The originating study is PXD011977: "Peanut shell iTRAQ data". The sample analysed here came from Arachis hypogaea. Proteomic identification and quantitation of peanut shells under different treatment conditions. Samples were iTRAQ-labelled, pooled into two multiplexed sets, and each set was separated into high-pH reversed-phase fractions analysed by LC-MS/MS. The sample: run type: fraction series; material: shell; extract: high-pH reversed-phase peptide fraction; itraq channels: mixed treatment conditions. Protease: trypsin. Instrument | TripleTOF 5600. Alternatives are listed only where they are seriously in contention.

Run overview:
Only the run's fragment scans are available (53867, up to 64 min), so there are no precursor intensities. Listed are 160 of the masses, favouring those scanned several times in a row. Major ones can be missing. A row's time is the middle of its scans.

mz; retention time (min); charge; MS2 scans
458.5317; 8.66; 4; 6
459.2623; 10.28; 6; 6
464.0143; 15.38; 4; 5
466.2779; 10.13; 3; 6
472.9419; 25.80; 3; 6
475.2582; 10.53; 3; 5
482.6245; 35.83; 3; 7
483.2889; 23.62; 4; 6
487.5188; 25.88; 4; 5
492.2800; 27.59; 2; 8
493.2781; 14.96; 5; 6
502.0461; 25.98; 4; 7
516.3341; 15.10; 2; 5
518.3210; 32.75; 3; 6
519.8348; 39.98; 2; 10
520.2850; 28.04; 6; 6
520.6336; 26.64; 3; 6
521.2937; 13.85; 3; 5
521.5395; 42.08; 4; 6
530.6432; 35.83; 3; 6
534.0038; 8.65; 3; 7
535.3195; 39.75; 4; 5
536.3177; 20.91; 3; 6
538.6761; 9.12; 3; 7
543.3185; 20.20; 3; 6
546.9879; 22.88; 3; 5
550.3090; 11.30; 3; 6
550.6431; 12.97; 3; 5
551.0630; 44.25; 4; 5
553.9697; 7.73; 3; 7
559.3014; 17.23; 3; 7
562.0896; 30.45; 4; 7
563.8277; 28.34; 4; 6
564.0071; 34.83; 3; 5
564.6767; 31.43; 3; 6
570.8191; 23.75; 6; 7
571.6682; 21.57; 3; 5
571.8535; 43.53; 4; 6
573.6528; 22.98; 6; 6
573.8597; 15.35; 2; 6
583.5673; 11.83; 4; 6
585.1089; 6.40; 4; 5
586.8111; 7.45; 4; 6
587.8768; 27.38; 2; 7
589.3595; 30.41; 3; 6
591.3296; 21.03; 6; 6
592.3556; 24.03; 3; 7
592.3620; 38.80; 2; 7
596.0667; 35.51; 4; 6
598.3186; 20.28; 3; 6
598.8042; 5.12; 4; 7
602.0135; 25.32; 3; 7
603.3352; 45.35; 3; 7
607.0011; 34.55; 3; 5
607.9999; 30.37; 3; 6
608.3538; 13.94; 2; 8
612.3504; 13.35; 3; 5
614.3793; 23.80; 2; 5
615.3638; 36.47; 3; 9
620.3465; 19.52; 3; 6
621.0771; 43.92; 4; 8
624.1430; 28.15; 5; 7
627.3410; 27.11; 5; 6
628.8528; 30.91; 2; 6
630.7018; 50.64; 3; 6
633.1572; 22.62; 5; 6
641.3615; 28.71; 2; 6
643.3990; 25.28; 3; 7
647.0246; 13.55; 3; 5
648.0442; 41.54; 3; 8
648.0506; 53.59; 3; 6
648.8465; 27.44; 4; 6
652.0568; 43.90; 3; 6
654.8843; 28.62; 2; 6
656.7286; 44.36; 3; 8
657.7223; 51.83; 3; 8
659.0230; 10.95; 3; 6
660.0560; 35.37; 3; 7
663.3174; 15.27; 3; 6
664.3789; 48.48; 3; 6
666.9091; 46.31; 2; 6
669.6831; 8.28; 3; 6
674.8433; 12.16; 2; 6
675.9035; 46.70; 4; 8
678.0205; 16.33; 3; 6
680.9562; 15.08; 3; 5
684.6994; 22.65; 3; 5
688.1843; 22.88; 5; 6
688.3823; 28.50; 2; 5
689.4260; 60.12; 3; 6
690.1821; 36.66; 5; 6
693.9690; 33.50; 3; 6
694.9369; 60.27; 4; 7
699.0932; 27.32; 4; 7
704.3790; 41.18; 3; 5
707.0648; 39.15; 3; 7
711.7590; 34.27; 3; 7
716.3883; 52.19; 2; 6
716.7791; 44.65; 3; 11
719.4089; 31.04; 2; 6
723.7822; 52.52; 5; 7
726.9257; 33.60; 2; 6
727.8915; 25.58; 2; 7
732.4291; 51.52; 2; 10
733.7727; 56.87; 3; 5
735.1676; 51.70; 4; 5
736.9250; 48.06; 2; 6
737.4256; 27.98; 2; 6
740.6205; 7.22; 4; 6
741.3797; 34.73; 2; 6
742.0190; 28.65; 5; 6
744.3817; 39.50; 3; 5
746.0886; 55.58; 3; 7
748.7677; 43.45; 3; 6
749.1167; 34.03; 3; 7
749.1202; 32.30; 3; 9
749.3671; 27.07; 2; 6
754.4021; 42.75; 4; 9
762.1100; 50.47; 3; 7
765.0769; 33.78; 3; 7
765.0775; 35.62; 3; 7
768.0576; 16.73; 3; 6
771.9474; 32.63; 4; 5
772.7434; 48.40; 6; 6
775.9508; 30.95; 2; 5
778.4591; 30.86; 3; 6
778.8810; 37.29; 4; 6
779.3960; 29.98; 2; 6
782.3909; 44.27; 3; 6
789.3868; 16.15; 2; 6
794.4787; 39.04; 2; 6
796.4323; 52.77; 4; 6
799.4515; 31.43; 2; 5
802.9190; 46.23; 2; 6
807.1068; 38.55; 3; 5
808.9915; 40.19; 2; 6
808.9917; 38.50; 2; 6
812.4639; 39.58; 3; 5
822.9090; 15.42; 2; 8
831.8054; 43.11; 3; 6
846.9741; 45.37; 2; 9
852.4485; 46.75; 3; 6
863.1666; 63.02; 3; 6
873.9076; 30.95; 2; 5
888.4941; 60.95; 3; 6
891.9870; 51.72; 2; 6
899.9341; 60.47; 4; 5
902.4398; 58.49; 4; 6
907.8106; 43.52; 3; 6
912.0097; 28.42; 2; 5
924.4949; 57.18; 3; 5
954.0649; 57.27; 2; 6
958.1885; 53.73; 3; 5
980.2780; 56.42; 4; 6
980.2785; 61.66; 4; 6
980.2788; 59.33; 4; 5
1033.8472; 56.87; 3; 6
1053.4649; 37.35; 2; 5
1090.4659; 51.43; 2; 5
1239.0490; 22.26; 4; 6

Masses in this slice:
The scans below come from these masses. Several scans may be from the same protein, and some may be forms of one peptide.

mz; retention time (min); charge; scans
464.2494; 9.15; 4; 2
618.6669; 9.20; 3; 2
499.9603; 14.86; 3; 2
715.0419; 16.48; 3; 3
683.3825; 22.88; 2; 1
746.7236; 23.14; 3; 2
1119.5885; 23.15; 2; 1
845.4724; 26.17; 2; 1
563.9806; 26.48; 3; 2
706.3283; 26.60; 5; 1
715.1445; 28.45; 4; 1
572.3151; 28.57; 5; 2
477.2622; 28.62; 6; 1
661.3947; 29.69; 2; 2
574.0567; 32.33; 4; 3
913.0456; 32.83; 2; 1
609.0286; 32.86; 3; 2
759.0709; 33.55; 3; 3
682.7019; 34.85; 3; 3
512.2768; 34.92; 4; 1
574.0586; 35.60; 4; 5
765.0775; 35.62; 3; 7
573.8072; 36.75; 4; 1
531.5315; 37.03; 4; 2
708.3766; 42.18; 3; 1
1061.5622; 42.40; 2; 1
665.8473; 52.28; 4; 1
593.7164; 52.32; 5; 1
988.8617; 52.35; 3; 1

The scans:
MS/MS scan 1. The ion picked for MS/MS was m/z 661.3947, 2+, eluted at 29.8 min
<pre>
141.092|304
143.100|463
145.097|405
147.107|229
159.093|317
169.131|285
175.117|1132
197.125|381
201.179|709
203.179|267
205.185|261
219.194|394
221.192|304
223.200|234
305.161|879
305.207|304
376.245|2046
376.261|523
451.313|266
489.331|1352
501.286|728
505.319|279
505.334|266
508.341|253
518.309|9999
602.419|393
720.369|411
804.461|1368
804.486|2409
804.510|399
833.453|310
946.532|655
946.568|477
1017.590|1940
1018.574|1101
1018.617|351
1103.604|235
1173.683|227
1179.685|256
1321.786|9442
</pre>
Call: (+304.21)-ALLSDPVFR
Estimated confidence: 0.99
Annotated peaks: 175.12 y1 | 518.31 y4 | 720.37 y6 | 833.45 y7 | 946.53 y8 | 376.25 b1 | 489.33 b2 | 602.42 b3 | 804.49 b5 | 305.16 y2-NH3 | 501.29 y4-NH3 | 1321.79 parent

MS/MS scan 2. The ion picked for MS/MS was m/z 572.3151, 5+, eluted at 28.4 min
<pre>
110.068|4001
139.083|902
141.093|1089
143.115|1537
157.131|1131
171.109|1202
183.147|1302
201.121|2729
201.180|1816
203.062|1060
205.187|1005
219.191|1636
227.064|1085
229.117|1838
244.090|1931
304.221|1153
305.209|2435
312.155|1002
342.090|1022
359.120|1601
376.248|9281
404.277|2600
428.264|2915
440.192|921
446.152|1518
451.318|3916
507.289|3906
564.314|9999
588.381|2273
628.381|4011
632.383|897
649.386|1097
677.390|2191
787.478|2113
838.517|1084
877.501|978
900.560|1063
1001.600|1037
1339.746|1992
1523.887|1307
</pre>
Call: (+304.21)-AMGLSDQDIVALSGGHTLGAAHK(+304.21)
Estimated confidence: 0.99
Annotated peaks: 451.32 y1 | 588.38 y2 | 787.48 y5 | 900.56 y6 | 1001.60 y7 | 1339.75 y11 | 1523.89 y13 | 376.25 b1 | 507.29 b2 | 564.31 b3 | 677.39 b4 | 359.12 internal DQD | 446.15 internal SDQD

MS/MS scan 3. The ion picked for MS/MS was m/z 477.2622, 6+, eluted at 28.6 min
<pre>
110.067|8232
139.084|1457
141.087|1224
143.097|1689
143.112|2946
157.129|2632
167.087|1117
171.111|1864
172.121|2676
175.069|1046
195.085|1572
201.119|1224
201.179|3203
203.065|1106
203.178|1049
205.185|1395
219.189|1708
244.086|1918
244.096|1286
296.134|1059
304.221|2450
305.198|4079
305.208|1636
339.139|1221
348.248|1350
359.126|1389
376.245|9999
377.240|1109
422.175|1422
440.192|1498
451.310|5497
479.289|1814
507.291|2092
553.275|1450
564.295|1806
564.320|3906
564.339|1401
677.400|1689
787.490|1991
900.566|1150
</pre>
Call: none found

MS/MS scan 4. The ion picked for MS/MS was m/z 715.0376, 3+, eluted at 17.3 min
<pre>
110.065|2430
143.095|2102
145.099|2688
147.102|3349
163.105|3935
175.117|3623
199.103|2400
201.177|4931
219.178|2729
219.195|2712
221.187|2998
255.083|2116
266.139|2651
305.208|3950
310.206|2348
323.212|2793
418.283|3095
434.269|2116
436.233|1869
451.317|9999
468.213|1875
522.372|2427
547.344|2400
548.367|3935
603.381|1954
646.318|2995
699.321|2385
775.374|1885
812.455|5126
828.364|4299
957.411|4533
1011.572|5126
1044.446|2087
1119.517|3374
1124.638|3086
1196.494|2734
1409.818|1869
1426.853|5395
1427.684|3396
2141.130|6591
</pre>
Call: no confident match

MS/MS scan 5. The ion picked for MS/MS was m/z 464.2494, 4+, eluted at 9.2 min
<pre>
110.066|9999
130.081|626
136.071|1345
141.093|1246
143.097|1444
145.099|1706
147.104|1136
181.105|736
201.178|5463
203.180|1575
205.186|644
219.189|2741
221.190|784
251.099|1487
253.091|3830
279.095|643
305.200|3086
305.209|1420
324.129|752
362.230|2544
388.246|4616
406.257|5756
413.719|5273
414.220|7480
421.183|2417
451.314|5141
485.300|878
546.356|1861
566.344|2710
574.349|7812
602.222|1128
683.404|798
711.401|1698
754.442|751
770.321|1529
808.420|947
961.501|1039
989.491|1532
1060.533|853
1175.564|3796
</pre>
Call: (+304.21)-TPAHDYADLDK(+304.21)
Estimated confidence: 0.99
Annotated peaks: 451.31 y1 | 566.34 y2 | 406.26 b1 | 574.35 b3 | 711.40 b4 | 413.72 b5++ | 989.49 b6 | 1060.53 b7 | 1175.56 b8 | 485.30 b2-H2O | 808.42 b5-H2O | 546.36 a3 | 961.50 a6 | 324.13 internal AHD | 421.18 internal PAHD | 305.21 tag ion

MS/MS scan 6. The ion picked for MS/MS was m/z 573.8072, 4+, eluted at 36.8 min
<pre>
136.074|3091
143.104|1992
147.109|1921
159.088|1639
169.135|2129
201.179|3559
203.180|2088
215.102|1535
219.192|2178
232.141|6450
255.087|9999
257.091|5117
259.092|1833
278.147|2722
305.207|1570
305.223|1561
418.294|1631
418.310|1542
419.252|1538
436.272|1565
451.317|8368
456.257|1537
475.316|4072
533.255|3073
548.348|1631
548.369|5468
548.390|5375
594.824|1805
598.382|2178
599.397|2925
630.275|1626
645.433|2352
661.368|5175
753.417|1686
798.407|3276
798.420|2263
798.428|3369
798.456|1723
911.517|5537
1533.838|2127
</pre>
Call: (+304.21)-NQNHLPPTLVDLNWNGR
Estimated confidence: 0.90
Annotated peaks: 232.14 y2 | 419.25 b1 | 661.37 b3 | 798.42 b4 | 911.52 b5 | 456.26 b5++ | 1533.84 b11 | 594.82 b8-H2O++

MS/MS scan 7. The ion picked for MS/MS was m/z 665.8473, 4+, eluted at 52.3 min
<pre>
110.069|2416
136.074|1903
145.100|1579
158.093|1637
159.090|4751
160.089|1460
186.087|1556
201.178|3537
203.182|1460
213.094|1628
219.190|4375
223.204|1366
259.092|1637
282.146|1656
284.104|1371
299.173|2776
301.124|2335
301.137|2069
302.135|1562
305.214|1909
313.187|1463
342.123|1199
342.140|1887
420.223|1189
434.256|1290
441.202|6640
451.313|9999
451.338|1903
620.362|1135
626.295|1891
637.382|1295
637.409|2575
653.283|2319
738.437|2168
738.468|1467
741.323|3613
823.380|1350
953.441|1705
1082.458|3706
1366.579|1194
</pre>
Call: YHPEVDPDEVNALAQLMTWK(+304.21)
Estimated confidence: 0.90
Annotated peaks: 451.31 y1 | 637.41 y2 | 738.44 y3 | 301.12 b2 | 626.30 b5 | 741.32 b6 | 1082.46 b9 | 1366.58 b12 | 620.36 y2-NH3 | 953.44 b17-NH3++ | 158.09 internal NA-CO | 186.09 internal NA | 313.19 internal LAQ | 110.07 immonium H | 136.07 immonium Y | 159.09 immonium W | 305.21 tag ion

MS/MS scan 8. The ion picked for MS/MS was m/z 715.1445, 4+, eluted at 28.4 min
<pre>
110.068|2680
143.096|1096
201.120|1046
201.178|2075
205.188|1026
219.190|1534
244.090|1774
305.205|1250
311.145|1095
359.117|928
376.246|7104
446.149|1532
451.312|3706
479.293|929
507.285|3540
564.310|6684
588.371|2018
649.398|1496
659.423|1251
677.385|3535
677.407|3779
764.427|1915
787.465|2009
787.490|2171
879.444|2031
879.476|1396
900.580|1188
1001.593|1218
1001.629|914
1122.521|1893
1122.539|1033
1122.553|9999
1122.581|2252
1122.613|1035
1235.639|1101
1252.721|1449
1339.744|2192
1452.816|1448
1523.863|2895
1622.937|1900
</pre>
Same neutral mass as scan 2, in a different charge state and at about the same time. Shared peaks include that scan's b3, b4, y1, y2, y5, y7, y11 and y13.
Call: (+304.21)-AMGLSDQDIVALSGGHTLGAAHK(+304.21)
Estimated confidence: 0.99
Annotated peaks: 451.31 y1 | 588.37 y2 | 659.42 y3 | 787.47 y5 | 1001.59 y7 | 1252.72 y10 | 1339.74 y11 | 1452.82 y12 | 1523.86 y13 | 1622.94 y14 | 376.25 b1 | 507.29 b2 | 564.31 b3 | 677.39 b4 | 764.43 b5 | 879.44 b6 | 1122.54 b8 | 1235.64 b9 | 479.29 a2 | 649.40 a4 | 201.12 internal LS | 244.09 internal DQ | 359.12 internal DQD | 446.15 internal SDQD

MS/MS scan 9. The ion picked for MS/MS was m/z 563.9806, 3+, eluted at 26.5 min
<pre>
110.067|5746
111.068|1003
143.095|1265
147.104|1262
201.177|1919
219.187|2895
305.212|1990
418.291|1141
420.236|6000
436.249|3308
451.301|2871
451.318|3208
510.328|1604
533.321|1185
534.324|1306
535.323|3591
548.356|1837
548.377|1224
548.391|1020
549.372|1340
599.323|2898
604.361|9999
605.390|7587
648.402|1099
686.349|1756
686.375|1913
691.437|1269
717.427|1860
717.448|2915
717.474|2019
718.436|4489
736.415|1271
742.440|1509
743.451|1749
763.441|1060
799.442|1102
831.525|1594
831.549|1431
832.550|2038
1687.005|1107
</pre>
Call: (+304.21)-MVLDQLSPNNVR
Estimated confidence: 0.99
Annotated peaks: 599.32 y5 | 686.35 y6 | 799.44 y7 | 436.25 b1 | 535.32 b2 | 648.40 b3 | 763.44 b4 | 305.21 tag ion

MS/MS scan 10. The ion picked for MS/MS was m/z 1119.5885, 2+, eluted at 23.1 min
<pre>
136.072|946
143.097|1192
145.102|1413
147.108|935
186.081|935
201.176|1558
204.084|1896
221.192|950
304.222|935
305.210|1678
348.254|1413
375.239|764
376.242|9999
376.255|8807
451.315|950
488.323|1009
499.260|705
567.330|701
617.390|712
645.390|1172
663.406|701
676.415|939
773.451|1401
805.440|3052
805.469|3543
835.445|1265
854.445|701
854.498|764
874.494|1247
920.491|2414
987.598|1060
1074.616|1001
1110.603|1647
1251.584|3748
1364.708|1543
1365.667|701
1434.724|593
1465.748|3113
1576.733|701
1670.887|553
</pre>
Call: (+304.21)-APTAQTISEDDETSLLSR
Estimated confidence: 0.99
Annotated peaks: 375.24 y3 | 488.32 y4 | 676.42 y6 | 805.44 y7 | 920.49 y8 | 1251.58 y11 | 376.26 b1 | 645.39 b4 | 773.45 b5 | 874.49 b6 | 987.60 b7 | 1074.62 b8 | 1576.73 y14-NH3 | 348.25 a1

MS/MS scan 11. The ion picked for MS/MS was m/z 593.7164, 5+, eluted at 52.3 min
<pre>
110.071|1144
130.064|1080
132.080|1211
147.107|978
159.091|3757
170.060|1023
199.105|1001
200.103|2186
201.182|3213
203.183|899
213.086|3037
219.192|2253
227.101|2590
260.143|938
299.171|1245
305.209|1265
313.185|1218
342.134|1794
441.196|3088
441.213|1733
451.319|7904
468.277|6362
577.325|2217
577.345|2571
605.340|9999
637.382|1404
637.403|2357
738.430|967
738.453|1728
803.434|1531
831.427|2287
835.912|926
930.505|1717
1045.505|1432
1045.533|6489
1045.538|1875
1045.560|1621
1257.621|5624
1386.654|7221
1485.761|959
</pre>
Compared with scan 7, this peptide measures about 304.19 Da heavier. Shared peaks include that scan's y1, y2 and y3. Moved by the same mass: that scan's b9 to 1386.65.
Call: (+304.21)-YHPEVDPDEVNALAQLMTWK(+304.21)
Estimated confidence: 0.99
Annotated peaks: 451.32 y1 | 637.40 y2 | 738.45 y3 | 468.28 b1 | 605.34 b2 | 831.43 b4 | 930.51 b5 | 1045.53 b6 | 1257.62 b8 | 1386.65 b9 | 835.91 b12++ | 577.35 a2 | 200.10 internal AQ | 299.17 internal NAL | 342.13 internal PDE | 110.07 immonium H | 159.09 immonium W

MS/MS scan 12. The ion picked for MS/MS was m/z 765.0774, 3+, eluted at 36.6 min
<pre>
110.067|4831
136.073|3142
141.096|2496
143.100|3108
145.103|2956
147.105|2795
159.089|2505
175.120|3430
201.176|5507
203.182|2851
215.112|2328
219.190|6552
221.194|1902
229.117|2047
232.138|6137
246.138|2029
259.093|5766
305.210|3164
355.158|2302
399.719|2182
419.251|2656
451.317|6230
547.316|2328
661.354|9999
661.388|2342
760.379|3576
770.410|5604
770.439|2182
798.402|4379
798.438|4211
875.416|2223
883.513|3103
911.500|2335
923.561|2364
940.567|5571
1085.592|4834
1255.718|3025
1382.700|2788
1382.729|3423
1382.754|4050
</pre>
Compared with scan 6, this peptide measures about 1.01 Da heavier. The peaks in common include that scan's b1, b3, b4, b5 and y2.
Call: (+304.21)-NQNHLPPTLVDLNWN(+0.98)GR
Estimated confidence: 0.98
Annotated peaks: 175.12 y1 | 232.14 y2 | 760.38 y6 | 875.42 y7 | 1382.70 y12 | 419.25 b1 | 547.32 b2 | 661.35 b3 | 798.40 b4 | 399.72 b4++ | 911.50 b5 | 215.11 y2-NH3 | 159.09 immonium W | 305.21 tag ion

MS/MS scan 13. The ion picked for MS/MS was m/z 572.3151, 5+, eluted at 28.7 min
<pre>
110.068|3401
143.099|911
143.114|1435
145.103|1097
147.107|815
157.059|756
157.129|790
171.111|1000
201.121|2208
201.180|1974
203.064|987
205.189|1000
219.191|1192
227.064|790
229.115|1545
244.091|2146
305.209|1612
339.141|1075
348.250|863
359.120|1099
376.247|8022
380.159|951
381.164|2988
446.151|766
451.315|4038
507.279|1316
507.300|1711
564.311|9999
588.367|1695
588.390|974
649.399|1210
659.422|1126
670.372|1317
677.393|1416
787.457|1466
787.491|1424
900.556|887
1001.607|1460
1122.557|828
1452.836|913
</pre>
The same precursor as scan 2 and at about the same time. Recurring here: that scan's b1, b3, b4, y1, y2, y6 and y7.
Call: (+304.21)-AMGLSDQDIVALSGGHTLGAAHK(+304.21)
Estimated confidence: 0.99
Annotated peaks: 451.32 y1 | 588.37 y2 | 659.42 y3 | 787.46 y5 | 900.56 y6 | 1001.61 y7 | 670.37 y11++ | 1452.84 y12 | 376.25 b1 | 564.31 b3 | 677.39 b4 | 1122.56 b8 | 348.25 a1 | 649.40 a4 | 171.11 internal GL | 201.12 internal LS | 203.06 internal SD | 244.09 internal DQ | 339.14 internal SGGH | 359.12 internal DQD | 446.15 internal SDQD | 110.07 immonium H

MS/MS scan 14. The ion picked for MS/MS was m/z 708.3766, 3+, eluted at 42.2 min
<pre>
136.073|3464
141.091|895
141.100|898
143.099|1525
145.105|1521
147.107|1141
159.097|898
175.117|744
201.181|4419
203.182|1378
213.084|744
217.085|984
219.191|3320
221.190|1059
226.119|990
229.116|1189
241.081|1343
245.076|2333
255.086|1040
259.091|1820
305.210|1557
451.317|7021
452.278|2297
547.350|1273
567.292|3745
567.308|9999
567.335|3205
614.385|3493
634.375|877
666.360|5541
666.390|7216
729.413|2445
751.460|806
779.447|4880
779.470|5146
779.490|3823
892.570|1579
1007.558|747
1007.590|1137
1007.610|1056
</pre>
Call: (+304.21)-FDVLIN(+0.98)EEEDYK(+304.21)
Estimated confidence: 0.85
Other candidates: (+304.21)-FDVLINEEEDYK(+304.21) selected as M+1 0.15
Deamidation and a 13C precursor both add about 1 Da.
Annotated peaks (first sequence): 451.32 y1 | 614.39 y2 | 729.41 y3 | 452.28 b1 | 567.31 b2 | 666.39 b3 | 779.47 b4 | 1007.56 b6

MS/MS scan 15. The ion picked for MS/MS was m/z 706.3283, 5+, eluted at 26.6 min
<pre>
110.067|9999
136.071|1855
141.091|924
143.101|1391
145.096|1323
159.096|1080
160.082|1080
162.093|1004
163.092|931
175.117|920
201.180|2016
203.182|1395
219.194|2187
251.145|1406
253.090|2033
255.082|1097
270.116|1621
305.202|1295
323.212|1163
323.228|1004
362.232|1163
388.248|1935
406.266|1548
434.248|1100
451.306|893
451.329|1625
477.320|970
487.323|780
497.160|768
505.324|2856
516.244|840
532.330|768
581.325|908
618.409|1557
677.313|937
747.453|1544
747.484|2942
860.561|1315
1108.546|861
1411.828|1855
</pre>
Call: (+304.21)-TVLELHINDQRFEDAEEMEHDEDGTHN
Estimated confidence: 0.60
Annotated peaks: 270.12 y2 | 406.27 b1 | 505.32 b2 | 618.41 b3 | 747.45 b4 | 253.09 y2-NH3 | 487.32 b2-H2O

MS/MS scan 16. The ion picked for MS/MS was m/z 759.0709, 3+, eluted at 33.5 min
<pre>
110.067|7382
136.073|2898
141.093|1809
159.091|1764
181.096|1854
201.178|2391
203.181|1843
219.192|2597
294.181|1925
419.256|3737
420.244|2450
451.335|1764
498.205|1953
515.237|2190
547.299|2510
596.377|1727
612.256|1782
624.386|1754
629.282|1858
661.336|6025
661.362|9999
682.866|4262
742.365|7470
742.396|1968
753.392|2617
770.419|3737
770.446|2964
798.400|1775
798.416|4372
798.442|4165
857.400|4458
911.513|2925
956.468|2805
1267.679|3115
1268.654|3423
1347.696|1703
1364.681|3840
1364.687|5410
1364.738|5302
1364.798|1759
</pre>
Compared with scan 6, the neutral mass is about 17.01 Da lighter. Shared peaks include that scan's b1, b3, b4 and b5.
Call: (+304.21)-NQNHLPPTLVDLNWN(-17.03)GR
Estimated confidence: 0.60
Other candidates: (+304.21)-NQNHLPPTLVDLN(-17.03)WNGR 0.10
The peaks do not settle the modification site.
Annotated peaks (first sequence): 515.24 y4 | 629.28 y5 | 742.37 y6 | 857.40 y7 | 956.47 y8 | 1364.69 y12 | 419.26 b1 | 661.36 b3 | 798.42 b4 | 911.51 b5 | 498.21 y4-NH3 | 612.26 y5-NH3 | 1347.70 y12-NH3 | 753.39 parent-NH3+++ | 159.09 immonium W

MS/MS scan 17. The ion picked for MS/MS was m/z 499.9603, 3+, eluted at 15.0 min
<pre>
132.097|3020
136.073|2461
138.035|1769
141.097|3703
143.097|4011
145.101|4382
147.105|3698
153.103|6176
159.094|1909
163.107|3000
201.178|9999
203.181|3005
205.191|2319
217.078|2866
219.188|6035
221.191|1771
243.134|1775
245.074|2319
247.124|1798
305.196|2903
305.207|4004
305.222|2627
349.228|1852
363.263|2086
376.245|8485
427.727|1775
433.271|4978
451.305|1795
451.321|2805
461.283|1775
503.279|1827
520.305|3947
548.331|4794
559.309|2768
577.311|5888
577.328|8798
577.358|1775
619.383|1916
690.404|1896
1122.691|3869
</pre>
Call: (+304.21)-AGSGLK(+304.21)DEL
Estimated confidence: 0.99
Annotated peaks: 461.28 y5++ | 376.25 b1 | 433.27 b2 | 520.31 b3 | 577.33 b4 | 690.40 b5 | 1122.69 b6 | 619.38 b7++ | 243.13 y2-H2O | 559.31 b4-H2O

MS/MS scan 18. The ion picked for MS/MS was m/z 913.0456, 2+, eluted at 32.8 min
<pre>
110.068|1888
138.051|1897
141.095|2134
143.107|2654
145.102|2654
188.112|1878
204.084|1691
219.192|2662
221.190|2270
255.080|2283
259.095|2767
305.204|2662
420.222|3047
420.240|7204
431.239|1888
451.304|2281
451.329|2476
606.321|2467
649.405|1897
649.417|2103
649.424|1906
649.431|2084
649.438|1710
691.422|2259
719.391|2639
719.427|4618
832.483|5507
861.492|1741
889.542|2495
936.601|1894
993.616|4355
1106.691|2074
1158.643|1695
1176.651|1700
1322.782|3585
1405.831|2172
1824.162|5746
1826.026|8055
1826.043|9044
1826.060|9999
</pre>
Call: (+304.21)-DWLIGSSLPTK(+304.21)
Estimated confidence: 0.99
Annotated peaks: 649.42 y3 | 1106.69 y8 | 1405.83 y10 | 420.24 b1 | 606.32 b2 | 719.39 b3 | 832.48 b4 | 1176.65 b8 | 1158.64 b8-H2O

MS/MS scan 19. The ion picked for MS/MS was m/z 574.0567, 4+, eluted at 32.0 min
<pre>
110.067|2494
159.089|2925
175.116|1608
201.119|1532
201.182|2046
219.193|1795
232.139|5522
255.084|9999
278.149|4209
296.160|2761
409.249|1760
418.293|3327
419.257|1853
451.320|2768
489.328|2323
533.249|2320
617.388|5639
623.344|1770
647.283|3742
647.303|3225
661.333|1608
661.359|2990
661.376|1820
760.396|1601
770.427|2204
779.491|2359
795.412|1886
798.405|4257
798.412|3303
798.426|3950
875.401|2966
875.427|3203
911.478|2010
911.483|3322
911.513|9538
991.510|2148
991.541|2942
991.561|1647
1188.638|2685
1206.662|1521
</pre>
Same neutral mass as scan 12, in a different charge state, but 5 min earlier. The peaks in common include scan 12's b1, b3, b4, b5, y1, y2 and y7.
Call: (+304.21)-NQNHLPPTLVDLNWN(+0.98)GR
Estimated confidence: 0.98
Annotated peaks: 175.12 y1 | 232.14 y2 | 533.25 y4 | 647.28 y5 | 875.40 y7 | 419.26 b1 | 661.36 b3 | 798.41 b4 | 911.51 b5 | 1206.66 b8 | 991.54 b6-NH3 | 1188.64 b8-H2O | 770.43 a4 | 278.15 internal PPT-H2O | 296.16 internal PPT | 623.34 internal PPTLVD | 159.09 immonium W

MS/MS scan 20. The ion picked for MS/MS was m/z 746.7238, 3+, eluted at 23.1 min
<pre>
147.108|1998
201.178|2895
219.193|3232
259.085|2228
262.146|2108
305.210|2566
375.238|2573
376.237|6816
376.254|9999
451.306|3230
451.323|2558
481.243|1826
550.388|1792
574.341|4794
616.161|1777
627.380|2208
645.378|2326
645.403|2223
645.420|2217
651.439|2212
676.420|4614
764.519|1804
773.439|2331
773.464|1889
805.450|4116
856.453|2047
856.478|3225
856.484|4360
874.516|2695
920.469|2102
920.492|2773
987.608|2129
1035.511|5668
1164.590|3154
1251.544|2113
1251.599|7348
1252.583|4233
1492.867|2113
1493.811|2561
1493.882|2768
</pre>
Same neutral mass as scan 10, at another charge and at about the same time. Shared peaks include scan 10's b1, b4, b5, y3 and y7.
Call: (+304.21)-APTAQTISEDDETSLLSR
Estimated confidence: 0.99
Annotated peaks: 262.15 y2 | 375.24 y3 | 805.45 y7 | 920.47 y8 | 1035.51 y9 | 376.25 b1 | 574.34 b3 | 645.38 b4 | 773.44 b5 | 627.38 b4-H2O | 856.48 b6-H2O | 305.21 tag ion

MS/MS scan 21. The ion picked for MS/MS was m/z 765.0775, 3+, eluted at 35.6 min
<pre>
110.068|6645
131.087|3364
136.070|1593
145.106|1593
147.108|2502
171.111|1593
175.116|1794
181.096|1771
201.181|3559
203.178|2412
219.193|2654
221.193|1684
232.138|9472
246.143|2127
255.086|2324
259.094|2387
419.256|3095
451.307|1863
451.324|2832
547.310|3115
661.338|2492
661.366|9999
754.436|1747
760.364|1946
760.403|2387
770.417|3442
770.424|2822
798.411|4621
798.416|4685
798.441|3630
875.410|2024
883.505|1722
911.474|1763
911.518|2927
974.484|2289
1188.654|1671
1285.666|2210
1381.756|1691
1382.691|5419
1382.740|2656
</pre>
The same precursor as scan 12. Shared peaks include scan 12's b3, b4, b5, y1, y2, y6, y7 and y12.
Call: (+304.21)-NQNHLPPTLVDLNWN(+0.98)GR
Estimated confidence: 0.98
Annotated peaks: 175.12 y1 | 232.14 y2 | 760.36 y6 | 875.41 y7 | 974.48 y8 | 1285.67 y11 | 1382.69 y12 | 419.26 b1 | 547.31 b2 | 661.37 b3 | 798.42 b4 | 911.52 b5 | 1188.65 b8-H2O | 770.42 a4 | 883.51 a5

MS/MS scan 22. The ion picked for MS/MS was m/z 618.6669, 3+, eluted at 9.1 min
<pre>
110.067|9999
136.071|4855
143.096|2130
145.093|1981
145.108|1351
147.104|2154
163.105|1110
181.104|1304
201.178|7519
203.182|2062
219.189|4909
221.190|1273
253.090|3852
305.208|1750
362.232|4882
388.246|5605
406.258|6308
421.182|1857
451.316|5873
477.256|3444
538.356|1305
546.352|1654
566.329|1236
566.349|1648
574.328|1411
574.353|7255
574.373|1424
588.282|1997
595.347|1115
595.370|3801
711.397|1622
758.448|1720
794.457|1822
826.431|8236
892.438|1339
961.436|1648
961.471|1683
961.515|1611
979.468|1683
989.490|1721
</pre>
The same neutral mass as scan 5, at another charge and at about the same time. Shared peaks include scan 5's b1, b3, b4, b6, y1 and y2.
Call: (+304.21)-TPAHDYADLDK(+304.21)
Estimated confidence: 0.99
Annotated peaks: 451.32 y1 | 566.35 y2 | 794.46 y4 | 406.26 b1 | 574.35 b3 | 711.40 b4 | 826.43 b5 | 989.49 b6 | 588.28 b8++ | 546.35 a3 | 421.18 internal PAHD | 305.21 tag ion

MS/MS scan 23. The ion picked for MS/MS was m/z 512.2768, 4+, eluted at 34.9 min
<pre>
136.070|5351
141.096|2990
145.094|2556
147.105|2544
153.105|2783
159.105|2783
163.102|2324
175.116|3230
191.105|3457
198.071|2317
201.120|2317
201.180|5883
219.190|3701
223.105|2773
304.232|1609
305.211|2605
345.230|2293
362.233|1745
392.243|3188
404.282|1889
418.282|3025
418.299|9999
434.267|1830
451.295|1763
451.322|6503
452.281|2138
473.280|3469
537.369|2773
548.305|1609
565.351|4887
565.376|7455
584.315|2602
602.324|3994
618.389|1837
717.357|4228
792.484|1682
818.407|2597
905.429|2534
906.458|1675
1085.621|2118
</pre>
Call: (+304.21)-LFIGGVSYSTDEQGLR
Estimated confidence: 0.99
Annotated peaks: 175.12 y1 | 345.23 y3 | 473.28 y4 | 602.32 y5 | 717.36 y6 | 818.41 y7 | 905.43 y8 | 418.30 b1 | 565.38 b2 | 792.48 b5 | 584.32 y5-H2O | 537.37 a2 | 305.21 tag ion

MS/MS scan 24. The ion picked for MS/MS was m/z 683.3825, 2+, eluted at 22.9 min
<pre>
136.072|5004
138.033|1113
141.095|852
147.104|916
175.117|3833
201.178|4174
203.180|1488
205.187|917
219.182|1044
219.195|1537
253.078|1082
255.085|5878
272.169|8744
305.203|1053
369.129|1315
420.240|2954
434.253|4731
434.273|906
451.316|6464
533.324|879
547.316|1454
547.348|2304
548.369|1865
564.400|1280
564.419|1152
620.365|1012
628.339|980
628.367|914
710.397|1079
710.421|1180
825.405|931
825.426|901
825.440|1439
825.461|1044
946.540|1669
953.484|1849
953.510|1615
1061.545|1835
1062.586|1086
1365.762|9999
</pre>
Call: (+304.21)-DLSISELER
Estimated confidence: 0.90
Annotated peaks: 175.12 y1 | 420.24 b1 | 533.32 b2 | 620.37 b3 | 1062.59 b7 | 1365.76 parent

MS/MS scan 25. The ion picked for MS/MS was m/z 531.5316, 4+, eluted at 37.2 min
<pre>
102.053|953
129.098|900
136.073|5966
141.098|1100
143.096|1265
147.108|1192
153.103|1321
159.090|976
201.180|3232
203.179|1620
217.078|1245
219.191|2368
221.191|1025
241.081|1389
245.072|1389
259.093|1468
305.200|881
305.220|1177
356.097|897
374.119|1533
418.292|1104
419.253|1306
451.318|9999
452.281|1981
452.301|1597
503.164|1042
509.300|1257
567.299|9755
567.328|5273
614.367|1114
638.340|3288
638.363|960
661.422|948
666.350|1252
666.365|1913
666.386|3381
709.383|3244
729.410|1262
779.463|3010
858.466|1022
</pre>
Same neutral mass as scan 14, at another charge, but 5 min earlier. The peaks in common include scan 14's b1, b2, b3, b4, y1 and y3.
Call: (+304.21)-FDVLIN(+0.98)EEEDYK(+304.21)
Estimated confidence: 0.70
Other candidates: (+304.21)-FDVLINEEEDYK(+304.21) selected as M+1 0.25
Deamidation and a 13C precursor both add about 1 Da.
Annotated peaks (first sequence): 451.32 y1 | 729.41 y3 | 858.47 y4 | 452.28 b1 | 567.30 b2 | 666.39 b3 | 779.46 b4 | 374.12 internal N(+0.98)EE | 503.16 internal N(+0.98)EEE

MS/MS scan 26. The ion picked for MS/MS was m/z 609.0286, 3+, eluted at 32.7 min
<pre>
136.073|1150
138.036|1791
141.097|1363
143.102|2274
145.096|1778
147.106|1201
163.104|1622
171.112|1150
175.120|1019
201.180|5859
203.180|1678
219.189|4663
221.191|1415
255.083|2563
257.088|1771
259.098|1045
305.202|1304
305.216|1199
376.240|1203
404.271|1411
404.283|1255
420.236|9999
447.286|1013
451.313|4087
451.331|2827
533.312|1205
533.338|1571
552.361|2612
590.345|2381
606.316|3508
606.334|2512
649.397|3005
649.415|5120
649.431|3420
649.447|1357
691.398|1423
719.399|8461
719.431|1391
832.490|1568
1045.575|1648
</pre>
The same neutral mass as scan 18, in a different charge state and at about the same time. Shared peaks include scan 18's b1, b2, b3, b4 and y3.
Call: (+304.21)-DWLIGSSLPTK(+304.21)
Estimated confidence: 0.99
Annotated peaks: 451.31 y1 | 552.36 y2 | 649.42 y3 | 420.24 b1 | 606.32 b2 | 719.40 b3 | 832.49 b4 | 691.40 a3

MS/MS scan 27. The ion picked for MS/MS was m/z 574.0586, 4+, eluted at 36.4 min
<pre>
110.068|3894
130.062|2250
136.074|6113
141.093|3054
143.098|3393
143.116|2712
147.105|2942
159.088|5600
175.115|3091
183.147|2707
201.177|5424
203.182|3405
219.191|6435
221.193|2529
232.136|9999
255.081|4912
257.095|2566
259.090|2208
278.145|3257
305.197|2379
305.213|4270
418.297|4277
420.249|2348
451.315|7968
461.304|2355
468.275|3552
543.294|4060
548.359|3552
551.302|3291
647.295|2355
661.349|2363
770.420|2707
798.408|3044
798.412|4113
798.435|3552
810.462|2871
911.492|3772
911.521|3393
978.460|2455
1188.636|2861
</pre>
Same neutral mass as scan 12, at another charge and at about the same time. The peaks in common include that scan's b3, b4, b5, y1 and y2.
Call: (+304.21)-NQNHLPPTLVDLNWN(+0.98)GR
Estimated confidence: 0.60
Annotated peaks: 175.12 y1 | 232.14 y2 | 647.30 y5 | 661.35 b3 | 798.41 b4 | 911.49 b5 | 1188.64 b8-H2O | 110.07 immonium H | 159.09 immonium W

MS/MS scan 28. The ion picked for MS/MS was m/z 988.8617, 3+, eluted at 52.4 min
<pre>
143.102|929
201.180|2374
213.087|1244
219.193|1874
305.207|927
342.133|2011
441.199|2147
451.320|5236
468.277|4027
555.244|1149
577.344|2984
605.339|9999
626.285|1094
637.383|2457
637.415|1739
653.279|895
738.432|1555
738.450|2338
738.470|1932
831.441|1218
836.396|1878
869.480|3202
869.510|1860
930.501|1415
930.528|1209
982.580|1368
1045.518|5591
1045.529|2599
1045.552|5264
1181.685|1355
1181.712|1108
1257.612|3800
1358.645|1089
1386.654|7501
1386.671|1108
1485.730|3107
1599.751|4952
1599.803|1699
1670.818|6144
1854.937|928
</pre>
The same neutral mass as scan 11, at another charge and at about the same time. Recurring here: that scan's b2, b4, b5, b6, b8, b9, y1 and y3.
Call: (+304.21)-YHPEVDPDEVNALAQLMTWK(+304.21)
Estimated confidence: 0.99
Annotated peaks: 451.32 y1 | 738.45 y3 | 869.48 y4 | 982.58 y5 | 1181.69 y7 | 468.28 b1 | 605.34 b2 | 831.44 b4 | 930.50 b5 | 1045.53 b6 | 1257.61 b8 | 1386.65 b9 | 1485.73 b10 | 1599.75 b11 | 1670.82 b12 | 1854.94 b14 | 577.34 a2 | 213.09 internal DP | 342.13 internal PDE | 441.20 internal PEVD | 555.24 internal PDEVN | 626.29 internal PDEVNA | 653.28 internal PEVDPD

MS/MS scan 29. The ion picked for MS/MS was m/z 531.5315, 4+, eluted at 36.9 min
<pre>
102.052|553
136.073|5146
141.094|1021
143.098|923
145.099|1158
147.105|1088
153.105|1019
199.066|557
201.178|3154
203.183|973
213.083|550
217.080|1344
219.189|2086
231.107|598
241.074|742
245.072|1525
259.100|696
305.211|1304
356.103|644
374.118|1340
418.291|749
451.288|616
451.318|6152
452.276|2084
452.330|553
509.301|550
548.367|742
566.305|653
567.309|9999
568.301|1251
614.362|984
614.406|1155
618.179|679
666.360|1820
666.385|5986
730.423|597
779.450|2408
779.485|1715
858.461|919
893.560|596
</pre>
The same neutral mass as scan 14, in a different charge state, but 5 min earlier. Recurring here: scan 14's b1, b2, b3 and y1.
Call: (+304.21)-FDVLIN(+0.98)EEEDYK(+304.21)
Estimated confidence: 0.70
Other candidates: (+304.21)-FDVLINEEEDYK(+304.21) selected as M+1 0.20
Deamidation and a 13C precursor both add about 1 Da.
Annotated peaks (first sequence): 451.32 y1 | 858.46 y4 | 452.28 b1 | 567.31 b2 | 666.39 b3 | 779.45 b4 | 374.12 internal N(+0.98)EE | 305.21 tag ion

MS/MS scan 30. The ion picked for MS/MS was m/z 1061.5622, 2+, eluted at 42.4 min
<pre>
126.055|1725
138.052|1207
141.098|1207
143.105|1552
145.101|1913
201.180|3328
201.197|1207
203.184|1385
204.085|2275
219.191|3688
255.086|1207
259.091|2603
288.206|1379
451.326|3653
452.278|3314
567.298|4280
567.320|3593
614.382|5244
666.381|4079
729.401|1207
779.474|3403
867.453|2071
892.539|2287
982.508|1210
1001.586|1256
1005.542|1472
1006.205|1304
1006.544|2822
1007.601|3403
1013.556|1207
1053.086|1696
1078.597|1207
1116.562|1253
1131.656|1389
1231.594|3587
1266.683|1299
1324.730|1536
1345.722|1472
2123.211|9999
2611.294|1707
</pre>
Compared with scan 14, this peptide measures about 1.00 Da lighter. Recurring here: that scan's b1, b2, b3, b4, y1, y2 and y3.
Call: (+304.21)-FDVLINEEEDYK(+304.21)
Estimated confidence: 0.99
Annotated peaks: 451.33 y1 | 614.38 y2 | 729.40 y3 | 452.28 b1 | 567.30 b2 | 666.38 b3 | 779.47 b4 | 892.54 b5

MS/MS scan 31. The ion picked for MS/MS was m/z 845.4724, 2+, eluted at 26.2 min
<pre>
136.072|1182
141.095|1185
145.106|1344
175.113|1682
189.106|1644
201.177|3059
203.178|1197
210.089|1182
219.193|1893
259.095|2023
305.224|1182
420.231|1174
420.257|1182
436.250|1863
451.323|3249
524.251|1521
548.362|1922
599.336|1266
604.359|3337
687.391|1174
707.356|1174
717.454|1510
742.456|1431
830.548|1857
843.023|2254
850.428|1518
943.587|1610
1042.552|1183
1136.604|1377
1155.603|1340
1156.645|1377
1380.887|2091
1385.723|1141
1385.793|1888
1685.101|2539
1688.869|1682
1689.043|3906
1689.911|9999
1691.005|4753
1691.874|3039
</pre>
Call: (+304.21)-MVLDQLSPNNVR
Estimated confidence: 0.90
Annotated peaks: 599.34 y5 | 1155.60 y10 | 436.25 b1

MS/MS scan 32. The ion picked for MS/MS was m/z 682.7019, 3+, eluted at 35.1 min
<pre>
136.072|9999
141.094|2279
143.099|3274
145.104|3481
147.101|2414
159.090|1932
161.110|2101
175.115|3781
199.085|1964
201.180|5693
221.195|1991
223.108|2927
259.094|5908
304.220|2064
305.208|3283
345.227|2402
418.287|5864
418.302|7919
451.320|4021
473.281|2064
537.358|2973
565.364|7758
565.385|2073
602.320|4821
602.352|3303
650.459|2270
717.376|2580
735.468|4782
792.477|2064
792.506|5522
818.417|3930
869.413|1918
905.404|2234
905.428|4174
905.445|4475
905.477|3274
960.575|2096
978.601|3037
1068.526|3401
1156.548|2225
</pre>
Same neutral mass as scan 23, in a different charge state and at about the same time. Shared peaks include scan 23's b1, b2, y3, y4, y5 and y8.
Call: (+304.21)-LFIGGVSYSTDEQGLR
Estimated confidence: 0.99
Annotated peaks: 345.23 y3 | 473.28 y4 | 602.32 y5 | 905.43 y8 | 418.30 b1 | 565.36 b2 | 735.47 b4 | 792.51 b5 | 978.60 b7 | 960.58 b7-H2O | 650.46 a3

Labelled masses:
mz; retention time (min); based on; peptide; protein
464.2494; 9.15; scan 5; (+304.21)-TPAHDYADLDK(+304.21); Tyrosinase copper-binding domain-containing protein (A0A445DP80)
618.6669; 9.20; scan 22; (+304.21)-TPAHDYADLDK(+304.21); Tyrosinase copper-binding domain-containing protein (A0A445DP80)
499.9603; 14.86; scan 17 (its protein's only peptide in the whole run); (+304.21)-AGSGLK(+304.21)DEL; Protein disulfide-isomerase (A0A445E4K7) (rests on one peptide)
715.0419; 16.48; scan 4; unlabelled; -
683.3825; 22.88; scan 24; (+304.21)-DLSISELER; a variant or close relative of Glutamate dehydrogenase (A0A445CSV5)
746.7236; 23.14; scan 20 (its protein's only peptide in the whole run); (+304.21)-APTAQTISEDDETSLLSR; Uncharacterized protein (A0A445AW04) (rests on one peptide)
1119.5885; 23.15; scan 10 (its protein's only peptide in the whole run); (+304.21)-APTAQTISEDDETSLLSR; Uncharacterized protein (A0A445AW04) (rests on one peptide)
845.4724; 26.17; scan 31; (+304.21)-MVLDQLSPNNVR; Insulin-degrading enzyme-like 1, peroxisomal (A0A444YHM6)
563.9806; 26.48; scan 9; (+304.21)-MVLDQLSPNNVR; Insulin-degrading enzyme-like 1, peroxisomal (A0A444YHM6)
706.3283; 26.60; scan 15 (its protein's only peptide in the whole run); (+304.21)-TVLELHINDQRFEDAEEMEHDEDGTHN (uncertain); Chloride conductance regulatory protein ICln (A0A445AR44), if the peptide is right (rests on one peptide)
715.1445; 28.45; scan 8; (+304.21)-AMGLSDQDIVALSGGHTLGAAHK(+304.21); L-ascorbate peroxidase (A0A445E4E5)
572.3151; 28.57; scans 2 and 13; (+304.21)-AMGLSDQDIVALSGGHTLGAAHK(+304.21); L-ascorbate peroxidase (A0A445E4E5)
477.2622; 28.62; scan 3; unlabelled; -
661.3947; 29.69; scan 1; (+304.21)-ALLSDPVFR; L-ascorbate peroxidase (A0A445E4E5)
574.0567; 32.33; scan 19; (+304.21)-NQNHLPPTLVDLNWN(+0.98)GR; Tyrosinase copper-binding domain-containing protein (A0A445DP80)
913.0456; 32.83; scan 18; (+304.21)-DWLIGSSLPTK(+304.21); Insulin-degrading enzyme-like 1, peroxisomal (A0A444YHM6)
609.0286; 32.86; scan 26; (+304.21)-DWLIGSSLPTK(+304.21); Insulin-degrading enzyme-like 1, peroxisomal (A0A444YHM6)
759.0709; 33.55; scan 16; (+304.21)-NQNHLPPTLVDLNWN(-17.03)GR (uncertain); Tyrosinase copper-binding domain-containing protein (A0A445DP80), if the peptide is right
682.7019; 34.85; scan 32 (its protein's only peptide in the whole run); (+304.21)-LFIGGVSYSTDEQGLR; RRM domain-containing protein (A0A445EJK4) (rests on one peptide)
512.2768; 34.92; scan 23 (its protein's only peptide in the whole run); (+304.21)-LFIGGVSYSTDEQGLR; RRM domain-containing protein (A0A445EJK4) (rests on one peptide)
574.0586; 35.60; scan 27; (+304.21)-NQNHLPPTLVDLNWN(+0.98)GR (uncertain); Tyrosinase copper-binding domain-containing protein (A0A445DP80), if the peptide is right
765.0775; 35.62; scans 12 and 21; (+304.21)-NQNHLPPTLVDLNWN(+0.98)GR; Tyrosinase copper-binding domain-containing protein (A0A445DP80)
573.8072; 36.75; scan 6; (+304.21)-NQNHLPPTLVDLNWNGR; Tyrosinase copper-binding domain-containing protein (A0A445DP80)
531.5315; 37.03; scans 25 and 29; (+304.21)-FDVLIN(+0.98)EEEDYK(+304.21) (uncertain); Tyrosinase copper-binding domain-containing protein (A0A445DP80)
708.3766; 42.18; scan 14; (+304.21)-FDVLIN(+0.98)EEEDYK(+304.21); Tyrosinase copper-binding domain-containing protein (A0A445DP80)
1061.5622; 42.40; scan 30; (+304.21)-FDVLINEEEDYK(+304.21); Tyrosinase copper-binding domain-containing protein (A0A445DP80)
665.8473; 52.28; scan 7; YHPEVDPDEVNALAQLMTWK(+304.21); Glutamate dehydrogenase (A0A445CSV5)
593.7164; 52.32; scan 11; (+304.21)-YHPEVDPDEVNALAQLMTWK(+304.21); Glutamate dehydrogenase (A0A445CSV5)
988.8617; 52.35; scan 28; (+304.21)-YHPEVDPDEVNALAQLMTWK(+304.21); Glutamate dehydrogenase (A0A445CSV5)

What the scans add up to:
- Scans 1, 2, 8 and 13: 2 peptides of L-ascorbate peroxidase (Ahy_A03g016822, A0A445E4E5). These scans cover residues 148-170 and 210-218 of its 357 residues.
- Scans 5, 6, 12, 14, 19, 21, 22, 25, 29 and 30: 3 peptides of Tyrosinase copper-binding domain-containing protein (Ahy_A03g010959, A0A445DP80). These scans cover residues 129-139, 247-263 and 486-497 of its 573 residues. Scans 16 and 27 may belong here too.
- Scans 7, 11, 24 and 28: 2 peptides of Glutamate dehydrogenase (Ahy_A06g029260, A0A445CSV5) or of its close relatives.
- Scans 9, 18, 26 and 31: 2 peptides of Insulin-degrading enzyme-like 1, peroxisomal (Ahy_B06g080261, A0A444YHM6). These scans cover residues 405-415 and 423-434 of its 965 residues.